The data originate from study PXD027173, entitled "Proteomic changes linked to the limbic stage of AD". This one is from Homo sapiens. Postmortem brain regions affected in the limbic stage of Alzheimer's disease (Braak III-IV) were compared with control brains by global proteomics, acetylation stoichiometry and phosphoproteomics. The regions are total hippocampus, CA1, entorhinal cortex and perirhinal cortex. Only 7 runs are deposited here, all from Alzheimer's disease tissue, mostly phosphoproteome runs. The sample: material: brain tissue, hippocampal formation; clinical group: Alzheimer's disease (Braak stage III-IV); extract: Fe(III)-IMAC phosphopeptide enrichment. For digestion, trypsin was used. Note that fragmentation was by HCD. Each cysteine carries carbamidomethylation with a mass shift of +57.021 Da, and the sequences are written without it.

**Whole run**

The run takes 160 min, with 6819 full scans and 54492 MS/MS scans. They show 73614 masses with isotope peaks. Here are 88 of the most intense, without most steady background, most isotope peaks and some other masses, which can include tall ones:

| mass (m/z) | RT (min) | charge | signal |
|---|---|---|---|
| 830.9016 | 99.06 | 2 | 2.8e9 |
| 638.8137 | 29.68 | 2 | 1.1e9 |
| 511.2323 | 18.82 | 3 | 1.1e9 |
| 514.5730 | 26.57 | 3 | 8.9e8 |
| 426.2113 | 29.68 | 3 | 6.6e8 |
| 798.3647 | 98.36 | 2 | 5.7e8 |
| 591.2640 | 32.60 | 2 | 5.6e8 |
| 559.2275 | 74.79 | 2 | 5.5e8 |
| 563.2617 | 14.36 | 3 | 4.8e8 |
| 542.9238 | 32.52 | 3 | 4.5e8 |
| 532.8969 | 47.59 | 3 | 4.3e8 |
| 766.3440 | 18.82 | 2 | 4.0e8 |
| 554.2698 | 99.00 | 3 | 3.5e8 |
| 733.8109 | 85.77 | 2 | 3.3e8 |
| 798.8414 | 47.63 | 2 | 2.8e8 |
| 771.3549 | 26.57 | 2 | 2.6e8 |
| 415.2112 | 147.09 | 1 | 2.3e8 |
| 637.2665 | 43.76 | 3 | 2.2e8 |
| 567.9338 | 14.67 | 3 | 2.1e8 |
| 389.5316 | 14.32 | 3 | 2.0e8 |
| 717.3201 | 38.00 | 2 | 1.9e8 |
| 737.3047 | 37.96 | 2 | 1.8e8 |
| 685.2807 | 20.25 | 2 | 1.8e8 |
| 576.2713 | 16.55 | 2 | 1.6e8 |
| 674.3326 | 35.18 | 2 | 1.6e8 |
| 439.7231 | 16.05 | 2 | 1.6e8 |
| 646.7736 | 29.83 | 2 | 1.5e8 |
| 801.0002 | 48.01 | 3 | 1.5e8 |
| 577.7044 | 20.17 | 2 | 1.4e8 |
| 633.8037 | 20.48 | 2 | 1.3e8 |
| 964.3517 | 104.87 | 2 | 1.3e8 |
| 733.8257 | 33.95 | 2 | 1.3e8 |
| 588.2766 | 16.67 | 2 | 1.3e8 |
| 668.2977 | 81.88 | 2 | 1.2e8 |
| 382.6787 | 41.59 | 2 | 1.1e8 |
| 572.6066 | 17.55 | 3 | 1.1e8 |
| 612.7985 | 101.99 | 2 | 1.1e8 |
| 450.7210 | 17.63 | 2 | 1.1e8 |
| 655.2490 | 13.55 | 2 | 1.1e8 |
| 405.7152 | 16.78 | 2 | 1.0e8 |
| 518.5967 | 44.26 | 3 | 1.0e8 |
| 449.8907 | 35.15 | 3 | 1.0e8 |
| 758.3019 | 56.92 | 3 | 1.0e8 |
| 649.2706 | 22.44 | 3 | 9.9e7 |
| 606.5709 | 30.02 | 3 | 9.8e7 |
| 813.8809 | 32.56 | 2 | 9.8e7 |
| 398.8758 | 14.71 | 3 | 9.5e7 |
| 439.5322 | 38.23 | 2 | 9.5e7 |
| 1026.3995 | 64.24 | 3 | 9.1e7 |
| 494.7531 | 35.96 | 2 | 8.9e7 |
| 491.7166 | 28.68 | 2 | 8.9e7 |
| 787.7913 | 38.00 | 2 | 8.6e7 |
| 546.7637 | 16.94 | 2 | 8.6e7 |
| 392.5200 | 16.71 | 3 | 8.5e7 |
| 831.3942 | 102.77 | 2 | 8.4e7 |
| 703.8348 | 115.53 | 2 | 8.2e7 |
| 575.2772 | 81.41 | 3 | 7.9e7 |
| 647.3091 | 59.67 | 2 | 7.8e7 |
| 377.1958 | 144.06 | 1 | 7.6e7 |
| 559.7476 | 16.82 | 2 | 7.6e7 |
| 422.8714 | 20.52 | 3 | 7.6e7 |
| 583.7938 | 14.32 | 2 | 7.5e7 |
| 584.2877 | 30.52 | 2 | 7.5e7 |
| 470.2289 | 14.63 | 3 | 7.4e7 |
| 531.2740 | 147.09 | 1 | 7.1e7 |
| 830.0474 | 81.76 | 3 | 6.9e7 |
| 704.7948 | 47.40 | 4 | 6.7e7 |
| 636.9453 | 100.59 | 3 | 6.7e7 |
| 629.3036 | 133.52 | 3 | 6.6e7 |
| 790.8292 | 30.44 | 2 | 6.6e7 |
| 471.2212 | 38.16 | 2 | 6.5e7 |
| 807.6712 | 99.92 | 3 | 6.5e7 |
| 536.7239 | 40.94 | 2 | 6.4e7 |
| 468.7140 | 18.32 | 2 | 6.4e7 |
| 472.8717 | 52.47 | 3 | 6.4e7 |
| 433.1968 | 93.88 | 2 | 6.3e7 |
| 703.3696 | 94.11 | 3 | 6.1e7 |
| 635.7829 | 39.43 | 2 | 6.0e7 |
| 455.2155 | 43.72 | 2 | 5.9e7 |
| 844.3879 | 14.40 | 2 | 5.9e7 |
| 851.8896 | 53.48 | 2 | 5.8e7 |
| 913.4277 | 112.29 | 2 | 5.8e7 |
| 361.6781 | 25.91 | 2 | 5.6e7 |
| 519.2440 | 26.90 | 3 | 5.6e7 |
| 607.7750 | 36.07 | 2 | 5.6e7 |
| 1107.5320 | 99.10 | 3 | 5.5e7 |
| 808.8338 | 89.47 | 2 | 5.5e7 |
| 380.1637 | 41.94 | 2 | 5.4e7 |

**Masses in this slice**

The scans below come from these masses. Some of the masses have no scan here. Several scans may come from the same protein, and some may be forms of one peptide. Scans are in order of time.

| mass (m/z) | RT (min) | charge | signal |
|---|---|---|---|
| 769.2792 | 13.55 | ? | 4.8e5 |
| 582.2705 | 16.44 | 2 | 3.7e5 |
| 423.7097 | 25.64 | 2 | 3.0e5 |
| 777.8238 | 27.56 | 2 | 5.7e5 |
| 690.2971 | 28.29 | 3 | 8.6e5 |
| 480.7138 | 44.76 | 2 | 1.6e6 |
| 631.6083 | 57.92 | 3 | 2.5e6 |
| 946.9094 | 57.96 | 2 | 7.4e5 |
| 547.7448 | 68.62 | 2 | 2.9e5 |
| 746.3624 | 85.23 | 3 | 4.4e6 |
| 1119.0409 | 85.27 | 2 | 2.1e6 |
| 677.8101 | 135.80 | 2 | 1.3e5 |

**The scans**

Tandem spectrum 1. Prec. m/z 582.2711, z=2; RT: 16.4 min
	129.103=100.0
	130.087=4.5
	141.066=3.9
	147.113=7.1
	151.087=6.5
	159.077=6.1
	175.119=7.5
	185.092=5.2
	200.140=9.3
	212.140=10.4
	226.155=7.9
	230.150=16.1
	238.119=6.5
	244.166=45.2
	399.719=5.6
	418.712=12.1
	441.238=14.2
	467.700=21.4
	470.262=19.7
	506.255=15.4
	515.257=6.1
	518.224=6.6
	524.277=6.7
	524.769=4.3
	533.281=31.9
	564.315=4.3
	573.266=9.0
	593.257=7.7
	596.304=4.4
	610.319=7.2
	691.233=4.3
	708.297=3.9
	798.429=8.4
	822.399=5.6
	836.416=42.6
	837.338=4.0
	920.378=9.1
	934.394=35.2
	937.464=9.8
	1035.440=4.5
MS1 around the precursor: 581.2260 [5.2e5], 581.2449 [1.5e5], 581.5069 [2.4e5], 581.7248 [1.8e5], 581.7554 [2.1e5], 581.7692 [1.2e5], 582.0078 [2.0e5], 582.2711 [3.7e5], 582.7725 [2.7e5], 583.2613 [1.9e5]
Fragment assignments: y(1) +K 147.113, y(2) +P 244.166, y(4) +PE 470.262, y(6) +AS(ph) 708.297, y(7) +E 837.338, y(8) +P 934.394, y(8)^2 467.700, y(9) +T 1035.440, y(9)^2 518.224, b(2) +KT 230.150, b(8) 920.378, y(1)-H2O 129.103, y(1)-NH3 130.087, y(2)-H2O 226.155, y(6)-H3PO4 610.319, y(8)-H3PO4 836.416, y(8)-H3PO4^2 418.712, y(9)-H3PO4 937.464, b(2)-H2O 212.140, b(6)-H3PO4 596.304, b(8)-H3PO4 822.399, precursor-H3PO4^2 533.281, precursor-H2O^2 573.266, int. PEAS(ph)PE 691.233
Potential peptides:
1) KTPEAS(ph)PEPK [99%]
Source protein: 26S proteasome non-ATPase regulatory subunit 1 (PSMD1, Q99460)

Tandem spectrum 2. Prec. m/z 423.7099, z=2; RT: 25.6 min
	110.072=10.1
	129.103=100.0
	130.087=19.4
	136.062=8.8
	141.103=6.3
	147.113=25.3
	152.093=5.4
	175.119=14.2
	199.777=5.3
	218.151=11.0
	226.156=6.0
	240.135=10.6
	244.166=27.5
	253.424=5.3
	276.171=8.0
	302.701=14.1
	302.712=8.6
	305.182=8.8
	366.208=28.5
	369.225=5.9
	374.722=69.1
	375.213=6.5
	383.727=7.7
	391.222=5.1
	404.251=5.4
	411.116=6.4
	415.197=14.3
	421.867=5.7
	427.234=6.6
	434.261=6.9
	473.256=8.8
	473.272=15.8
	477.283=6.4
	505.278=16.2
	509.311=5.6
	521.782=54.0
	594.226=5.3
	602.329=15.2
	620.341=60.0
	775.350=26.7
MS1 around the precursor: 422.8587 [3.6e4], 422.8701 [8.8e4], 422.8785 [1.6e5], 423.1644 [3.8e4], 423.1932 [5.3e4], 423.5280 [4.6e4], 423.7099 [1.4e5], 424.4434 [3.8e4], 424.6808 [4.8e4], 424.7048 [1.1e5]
Fragment assignments: y(1) +K 147.113, y(2) +A 218.151, y(3) +S 305.182, y(4) +V 404.251, b(2) +KF 276.171, y(1)-H2O 129.103, y(1)-NH3 130.087, y(5)-H3PO4 473.272, y(6)-H3PO4 620.341, b(6)-H3PO4 602.329, precursor-H3PO4^2 374.722, precursor-NH3^2 415.197
Potential peptides:
1) KFS(ph)VSAK [99%]
Source protein: Mitogen-activated protein kinase kinase kinase kinase 3 (MAP4K3, Q8IVH8)

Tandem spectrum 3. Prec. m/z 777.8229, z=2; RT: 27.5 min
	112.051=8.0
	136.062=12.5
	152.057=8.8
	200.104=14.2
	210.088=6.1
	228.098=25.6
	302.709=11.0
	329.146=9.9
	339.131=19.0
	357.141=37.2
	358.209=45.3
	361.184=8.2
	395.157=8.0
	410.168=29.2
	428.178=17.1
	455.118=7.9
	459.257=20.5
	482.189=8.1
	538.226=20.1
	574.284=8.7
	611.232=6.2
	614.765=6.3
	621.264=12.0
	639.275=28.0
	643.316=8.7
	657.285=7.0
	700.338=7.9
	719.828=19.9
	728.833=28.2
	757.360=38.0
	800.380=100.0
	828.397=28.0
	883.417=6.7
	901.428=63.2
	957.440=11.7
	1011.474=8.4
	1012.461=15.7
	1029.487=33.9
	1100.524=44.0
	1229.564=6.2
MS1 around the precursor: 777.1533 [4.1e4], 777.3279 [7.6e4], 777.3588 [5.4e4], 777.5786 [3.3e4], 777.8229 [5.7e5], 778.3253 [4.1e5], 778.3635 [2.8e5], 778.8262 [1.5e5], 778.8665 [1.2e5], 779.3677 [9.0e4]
Fragment assignments: y(3) +PNK 358.209, y(4) +T 459.257, y(5) +D 574.284, y(7) +PE 800.380, y(8) +T 901.428, y(9) +Q 1029.487, y(10) +A 1100.524, y(11) +E 1229.564, b(4) 455.118, y(8)-H2O 883.417, y(9)-H2O 1011.474, y(9)-NH3 1012.461, b(3)-H3PO4 228.098, b(4)-H3PO4 357.141, b(5)-H3PO4 428.178, b(7)-H3PO4 657.285, precursor-H3PO4^2 728.833, int. AQ 200.104, int. EAQ 329.146
Potential peptides:
1) SS(ph)AEAQTPEDTPNK [60%]
2) S(ph)SAEAQTPEDTPNK [40%]
These differ only in where the modification sits.
Source protein: Trans-Golgi network integral membrane protein 2 (TGOLN2, O43493)

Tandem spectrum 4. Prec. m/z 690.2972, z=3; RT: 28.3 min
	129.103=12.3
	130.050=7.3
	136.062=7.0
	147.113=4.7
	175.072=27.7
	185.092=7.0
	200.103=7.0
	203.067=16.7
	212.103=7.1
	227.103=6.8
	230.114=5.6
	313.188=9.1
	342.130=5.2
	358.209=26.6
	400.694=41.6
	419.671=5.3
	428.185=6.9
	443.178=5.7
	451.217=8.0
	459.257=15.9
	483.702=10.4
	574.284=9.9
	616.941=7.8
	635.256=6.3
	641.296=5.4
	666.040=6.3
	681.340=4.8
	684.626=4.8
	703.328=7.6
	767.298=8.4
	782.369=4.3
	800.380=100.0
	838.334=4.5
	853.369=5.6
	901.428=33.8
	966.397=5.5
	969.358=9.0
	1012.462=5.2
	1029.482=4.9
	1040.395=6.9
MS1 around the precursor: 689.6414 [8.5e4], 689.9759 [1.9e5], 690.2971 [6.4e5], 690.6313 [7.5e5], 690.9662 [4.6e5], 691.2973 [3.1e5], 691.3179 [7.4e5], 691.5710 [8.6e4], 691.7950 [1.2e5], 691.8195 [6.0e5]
Fragment assignments: y(1) +K 147.113, y(3) +PN 358.209, y(4) +T 459.257, y(5) +D 574.284, y(6) +E 703.328, y(7) +P 800.380, y(7)^2 400.694, y(8) +T 901.428, y(8)^2 451.217, y(9) +Q 1029.482, b(2) +DS 203.067, b(9) 969.358, b(10) +A 1040.395, b(12)^2 +QT 635.256, y(1)-H2O 129.103, y(7)-H2O 782.369, y(9)-NH3 1012.462, a(2) 175.072, precursor-NH3^3 684.626, int. SP 185.092, int. AQ 200.103, int. PN 212.103, int. PE 227.103, int. QT 230.114, int. PSK 313.188, int. PED 342.130, int. TPED 443.178
Potential peptides:
1) DSPSKSS(ph)AEAQTPEDTPNK [35%]
2) DSPS(ph)KSSAEAQTPEDTPNK [30%]
3) DSPSKS(ph)SAEAQTPEDTPNK [30%]
These differ only in where the modification sits.
Source protein: Trans-Golgi network integral membrane protein 2 (TGOLN2, O43493)

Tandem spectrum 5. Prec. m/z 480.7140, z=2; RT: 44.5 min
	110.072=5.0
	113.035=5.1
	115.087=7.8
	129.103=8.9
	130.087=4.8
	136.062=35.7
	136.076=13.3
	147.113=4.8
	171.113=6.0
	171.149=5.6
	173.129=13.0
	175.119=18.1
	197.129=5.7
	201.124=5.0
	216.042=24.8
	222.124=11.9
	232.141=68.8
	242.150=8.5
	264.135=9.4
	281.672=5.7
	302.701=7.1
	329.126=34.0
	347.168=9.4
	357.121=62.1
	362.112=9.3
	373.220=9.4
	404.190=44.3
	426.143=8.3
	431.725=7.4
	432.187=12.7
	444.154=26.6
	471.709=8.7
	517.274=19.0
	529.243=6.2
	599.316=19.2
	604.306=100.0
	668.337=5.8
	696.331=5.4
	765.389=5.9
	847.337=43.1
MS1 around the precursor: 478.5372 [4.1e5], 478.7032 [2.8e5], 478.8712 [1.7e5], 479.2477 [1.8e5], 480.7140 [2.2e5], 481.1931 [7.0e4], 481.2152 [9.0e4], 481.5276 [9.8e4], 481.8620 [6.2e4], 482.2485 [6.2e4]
Fragment assignments: y(1) +R 175.119, y(3) +PT 373.220, y(5) +GS 517.274, y(6) +S 604.306, y(7) +Y(ph) 847.337, b(2) +LY(ph) 357.121, b(3) +S 444.154, b(3)-H2O 426.143, a(2) 329.126, precursor-H3PO4^2 431.725, precursor-H2O^2 471.709, Y immonium 136.076, Y(ph) immonium 216.042
Potential peptides:
1) LY(ph)SGSPTR [99%]
Source protein: GATOR2 complex protein WDR59 (WDR59, Q6PJI9)

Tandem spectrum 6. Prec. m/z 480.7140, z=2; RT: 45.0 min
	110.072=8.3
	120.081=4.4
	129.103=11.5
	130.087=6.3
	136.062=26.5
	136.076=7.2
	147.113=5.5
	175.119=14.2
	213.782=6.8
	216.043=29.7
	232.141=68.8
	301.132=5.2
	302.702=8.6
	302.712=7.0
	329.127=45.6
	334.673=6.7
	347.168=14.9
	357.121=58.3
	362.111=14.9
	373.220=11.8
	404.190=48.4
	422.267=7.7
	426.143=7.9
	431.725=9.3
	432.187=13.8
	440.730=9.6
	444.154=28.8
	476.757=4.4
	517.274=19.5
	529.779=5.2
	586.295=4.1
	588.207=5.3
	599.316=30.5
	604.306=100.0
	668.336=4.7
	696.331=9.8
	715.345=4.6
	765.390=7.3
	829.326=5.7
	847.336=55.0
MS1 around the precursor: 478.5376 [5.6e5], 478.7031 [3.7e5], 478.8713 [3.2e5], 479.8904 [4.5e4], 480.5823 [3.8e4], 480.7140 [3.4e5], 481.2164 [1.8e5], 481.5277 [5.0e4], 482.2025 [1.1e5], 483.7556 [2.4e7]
Same precursor as scan 5. The peaks in common include scan 5's b(2), b(3), y(1), y(3), y(5), y(6) and y(7).
Fragment assignments: y(1) +R 175.119, y(3) +PT 373.220, y(5) +GS 517.274, y(6) +S 604.306, y(7) +Y(ph) 847.336, b(2) +LY(ph) 357.121, b(3) +S 444.154, b(5) +GS 588.207, y(6)-H2O 586.295, y(7)-H2O 829.326, b(3)-H2O 426.143, a(2) 329.127, precursor-H3PO4^2 431.725, Y immonium 136.076, Y(ph) immonium 216.043
Potential peptides:
1) LY(ph)SGSPTR [99%]
Source protein: GATOR2 complex protein WDR59 (WDR59, Q6PJI9)

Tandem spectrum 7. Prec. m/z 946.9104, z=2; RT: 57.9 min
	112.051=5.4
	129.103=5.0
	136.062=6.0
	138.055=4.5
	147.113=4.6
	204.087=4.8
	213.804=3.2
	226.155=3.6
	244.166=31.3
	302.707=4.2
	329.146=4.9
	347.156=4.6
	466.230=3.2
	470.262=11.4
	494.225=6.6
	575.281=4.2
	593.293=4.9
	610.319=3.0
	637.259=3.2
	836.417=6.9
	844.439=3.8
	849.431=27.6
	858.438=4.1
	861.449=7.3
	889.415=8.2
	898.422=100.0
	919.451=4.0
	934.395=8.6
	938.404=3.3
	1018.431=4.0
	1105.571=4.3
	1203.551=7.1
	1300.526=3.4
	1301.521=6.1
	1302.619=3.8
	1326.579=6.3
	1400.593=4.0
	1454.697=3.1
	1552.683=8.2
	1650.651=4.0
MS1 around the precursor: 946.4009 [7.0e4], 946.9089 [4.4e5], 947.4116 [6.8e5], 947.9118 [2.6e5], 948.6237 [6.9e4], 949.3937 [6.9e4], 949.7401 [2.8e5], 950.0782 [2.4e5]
Relative to scan 1, the neutral mass is about 729.28 Da heavier. The peaks in common include that scan's y(1), y(2), y(4) and y(8).
Fragment assignments: y(1) +K 147.113, y(2) +P 244.166, y(4) +PE 470.262, y(5) +S(ph) 637.259, y(8) +PEA 934.395, y(11) +GKT(ph) 1300.526, b(4) 347.156, b(5) +F 494.225, b(6) +V 593.293, y(1)-H2O 129.103, y(2)-H2O 226.155, y(6)-H3PO4 610.319, y(8)-H3PO4 836.417, b(4)-H2O 329.146, b(6)-H2O 575.281, b(9)-H3PO4 861.449, a(5) 466.230, precursor-NH3^2 938.404
Potential peptides:
1) TSSAFVGKT(ph)PEAS(ph)PEPK [99%]
Source protein: 26S proteasome non-ATPase regulatory subunit 1 (PSMD1, Q99460)

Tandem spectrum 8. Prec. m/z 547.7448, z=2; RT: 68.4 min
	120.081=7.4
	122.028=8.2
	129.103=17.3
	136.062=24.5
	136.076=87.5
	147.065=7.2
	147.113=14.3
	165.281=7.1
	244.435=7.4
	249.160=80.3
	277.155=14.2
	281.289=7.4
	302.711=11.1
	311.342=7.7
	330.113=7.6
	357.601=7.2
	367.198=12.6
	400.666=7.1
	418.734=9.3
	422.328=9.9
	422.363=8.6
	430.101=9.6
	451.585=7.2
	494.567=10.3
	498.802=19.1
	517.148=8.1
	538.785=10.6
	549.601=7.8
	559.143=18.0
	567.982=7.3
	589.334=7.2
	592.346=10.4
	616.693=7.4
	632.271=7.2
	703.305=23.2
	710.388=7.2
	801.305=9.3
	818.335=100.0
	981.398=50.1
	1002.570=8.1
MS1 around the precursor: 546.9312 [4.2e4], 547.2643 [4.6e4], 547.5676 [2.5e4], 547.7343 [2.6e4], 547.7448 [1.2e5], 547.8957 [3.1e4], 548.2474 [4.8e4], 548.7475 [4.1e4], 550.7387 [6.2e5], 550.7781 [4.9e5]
Fragment assignments: y(1) +K 147.113, y(4) +Y(ph)EL 632.271, y(5) +A 703.305, y(6) +D 818.335, y(7) +Y 981.398, b(2) +LY 277.155, y(1)-H2O 129.103, y(6)-NH3 801.305, y(6)-H2O^2 400.666, a(2) 249.160, int. DAY(ph) 430.101, int. DAY(ph)E 559.143, Y immonium 136.076
Potential peptides:
1) LYDAY(ph)ELK [99%]
Source protein: Annexin A5 (ANXA5, P08758)

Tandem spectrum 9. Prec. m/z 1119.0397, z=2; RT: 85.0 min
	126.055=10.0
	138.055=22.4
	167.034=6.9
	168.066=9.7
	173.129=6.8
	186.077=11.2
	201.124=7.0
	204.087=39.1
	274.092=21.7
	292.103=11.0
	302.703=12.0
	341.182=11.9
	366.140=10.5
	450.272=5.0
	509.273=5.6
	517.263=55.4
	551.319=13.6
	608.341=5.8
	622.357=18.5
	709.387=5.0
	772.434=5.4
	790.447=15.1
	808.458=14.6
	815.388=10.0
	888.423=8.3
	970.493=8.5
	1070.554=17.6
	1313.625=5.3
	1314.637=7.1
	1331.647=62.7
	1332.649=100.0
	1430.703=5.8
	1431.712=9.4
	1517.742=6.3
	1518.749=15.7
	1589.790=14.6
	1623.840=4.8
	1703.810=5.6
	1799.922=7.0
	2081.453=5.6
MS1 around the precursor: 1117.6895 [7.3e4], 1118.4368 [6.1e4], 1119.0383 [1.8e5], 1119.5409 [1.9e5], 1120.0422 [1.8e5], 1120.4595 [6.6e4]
Fragment assignments: y(5) 517.263, y(14) 1331.647, y(15) +V 1430.703, y(16) +S 1517.742, b(2) +TV 201.124, y(14)-H2O 1313.625, b(4)-H3PO4 341.182, b(6)-H3PO4 551.319, b(7)-H3PO4 622.357, b(8)-H3PO4 709.387, b(9)-H3PO4 808.458, b(9)-H2O 888.423, a(2) 173.129, y(14)-H2O 13C 1314.637, y(14) 13C 1332.649, y(15) 13C 1431.712
Potential peptides:
1) TVGT(ph)PIASVPGSTNTGTVPGSEK [85%]
2) anything else [15%]
Source protein: 26S proteasome non-ATPase regulatory subunit 1 (PSMD1, Q99460)

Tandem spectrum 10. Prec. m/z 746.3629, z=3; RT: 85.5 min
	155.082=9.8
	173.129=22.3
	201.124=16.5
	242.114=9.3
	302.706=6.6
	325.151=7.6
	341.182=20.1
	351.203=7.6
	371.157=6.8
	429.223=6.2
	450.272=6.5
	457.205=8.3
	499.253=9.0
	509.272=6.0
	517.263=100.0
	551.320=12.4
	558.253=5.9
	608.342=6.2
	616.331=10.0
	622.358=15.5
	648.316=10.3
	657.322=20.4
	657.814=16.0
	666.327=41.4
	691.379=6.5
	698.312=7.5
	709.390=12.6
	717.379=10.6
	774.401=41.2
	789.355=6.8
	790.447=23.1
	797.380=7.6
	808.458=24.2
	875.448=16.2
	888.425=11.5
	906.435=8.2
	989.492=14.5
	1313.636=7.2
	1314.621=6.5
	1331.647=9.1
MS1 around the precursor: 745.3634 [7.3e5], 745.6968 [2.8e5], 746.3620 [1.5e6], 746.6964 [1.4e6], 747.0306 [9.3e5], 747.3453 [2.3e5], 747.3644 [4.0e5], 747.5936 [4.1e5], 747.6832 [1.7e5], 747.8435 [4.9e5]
Same neutral mass as scan 9, at another charge and at about the same time. Shared peaks include that scan's b(2), y(5) and y(14).
Fragment assignments: y(5) 517.263, y(6) +V 616.331, y(7) +T 717.379, y(8) +G 774.401, y(9) +T 875.448, y(10) +N 989.492, y(14) 1331.647, y(14)^2 666.327, b(2) +TV 201.124, b(9) 906.435, y(5)-H2O 499.253, y(9)-H2O^2 429.223, y(14)-H2O 1313.636, y(14)-NH3 1314.621, y(14)-H2O^2 657.322, y(14)-NH3^2 657.814, b(4)-H3PO4 341.182, b(6)-H3PO4 551.320, b(7)-H3PO4 622.358, b(8)-H3PO4 709.390, b(8)-H2O 789.355, b(9)-H3PO4 808.458, b(9)-H2O 888.425, a(2) 173.129, int. PG 155.082, int. PGS 242.114, int. PGSE 371.157, int. PGSTN 457.205, int. PGSTNT 558.253
Potential peptides:
1) TVGT(ph)PIASVPGSTNTGTVPGSEK [98%]
Source protein: 26S proteasome non-ATPase regulatory subunit 1 (PSMD1, Q99460)

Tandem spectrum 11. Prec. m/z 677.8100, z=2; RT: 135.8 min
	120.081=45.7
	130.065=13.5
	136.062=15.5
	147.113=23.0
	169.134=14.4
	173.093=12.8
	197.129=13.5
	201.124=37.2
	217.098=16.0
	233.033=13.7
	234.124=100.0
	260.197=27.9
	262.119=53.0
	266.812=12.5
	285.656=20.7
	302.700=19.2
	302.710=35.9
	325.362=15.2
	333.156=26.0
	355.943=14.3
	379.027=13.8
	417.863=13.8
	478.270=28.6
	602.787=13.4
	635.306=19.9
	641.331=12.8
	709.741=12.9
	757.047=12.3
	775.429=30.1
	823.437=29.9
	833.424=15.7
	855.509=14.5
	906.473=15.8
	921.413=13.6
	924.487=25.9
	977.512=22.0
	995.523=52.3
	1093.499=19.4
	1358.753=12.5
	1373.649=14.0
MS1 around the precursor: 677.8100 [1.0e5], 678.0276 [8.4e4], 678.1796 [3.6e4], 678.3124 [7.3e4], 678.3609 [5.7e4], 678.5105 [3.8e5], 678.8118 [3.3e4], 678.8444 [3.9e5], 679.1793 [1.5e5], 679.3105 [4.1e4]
Fragment assignments: y(1) +K 147.113, y(2) +I 260.197, y(4) +SM 478.270, y(5) +Y 641.331, y(7) +S(ph)L 921.413, y(9) +AT 1093.499, b(2) +NF 262.119, b(3) +A 333.156, y(7)-H3PO4 823.437, y(8)-H3PO4 924.487, y(9)-H3PO4 995.523, a(2) 234.124, int. AT 173.093, F immonium 120.081
Potential peptides:
1) NFATS(ph)LYSMIK [99%]
Source protein: Annexin A5 (ANXA5, P08758)

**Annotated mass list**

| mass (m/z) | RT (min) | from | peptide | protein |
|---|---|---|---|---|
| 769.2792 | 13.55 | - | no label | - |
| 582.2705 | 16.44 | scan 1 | KTPEAS(ph)PEPK | PSMD1 |
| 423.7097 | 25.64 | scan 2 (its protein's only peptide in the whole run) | KFS(ph)VSAK | MAP4K3 (rests on one peptide) |
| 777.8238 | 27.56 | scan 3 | SS(ph)AEAQTPEDTPNK (site uncertain) | TGOLN2 |
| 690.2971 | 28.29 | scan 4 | DSPSKSS(ph)AEAQTPEDTPNK (site uncertain) | TGOLN2 |
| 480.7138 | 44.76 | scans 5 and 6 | LY(ph)SGSPTR | WDR59 |
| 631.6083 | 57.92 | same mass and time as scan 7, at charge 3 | TSSAFVGKT(ph)PEAS(ph)PEPK | PSMD1 |
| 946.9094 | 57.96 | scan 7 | TSSAFVGKT(ph)PEAS(ph)PEPK | PSMD1 |
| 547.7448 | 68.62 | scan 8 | LYDAY(ph)ELK | ANXA5 |
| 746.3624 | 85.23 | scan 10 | TVGT(ph)PIASVPGSTNTGTVPGSEK | PSMD1 |
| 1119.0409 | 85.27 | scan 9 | TVGT(ph)PIASVPGSTNTGTVPGSEK | PSMD1 |
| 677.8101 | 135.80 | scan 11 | NFATS(ph)LYSMIK | ANXA5 |

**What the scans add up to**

- Scans 1, 7, 9 and 10: 3 peptides of 26S proteasome non-ATPase regulatory subunit 1 (PSMD1, Q99460). These scans cover residues 270-292 and 303-319 of its 953 residues.
- Scans 3 and 4: 2 peptides of Trans-Golgi network integral membrane protein 2 (TGOLN2, O43493). These scans cover residues 65-83 of its 437 residues.
- Scans 8 and 11: 2 peptides of Annexin A5 (ANXA5, P08758). These scans cover residues 90-97 and 291-301 of its 320 residues.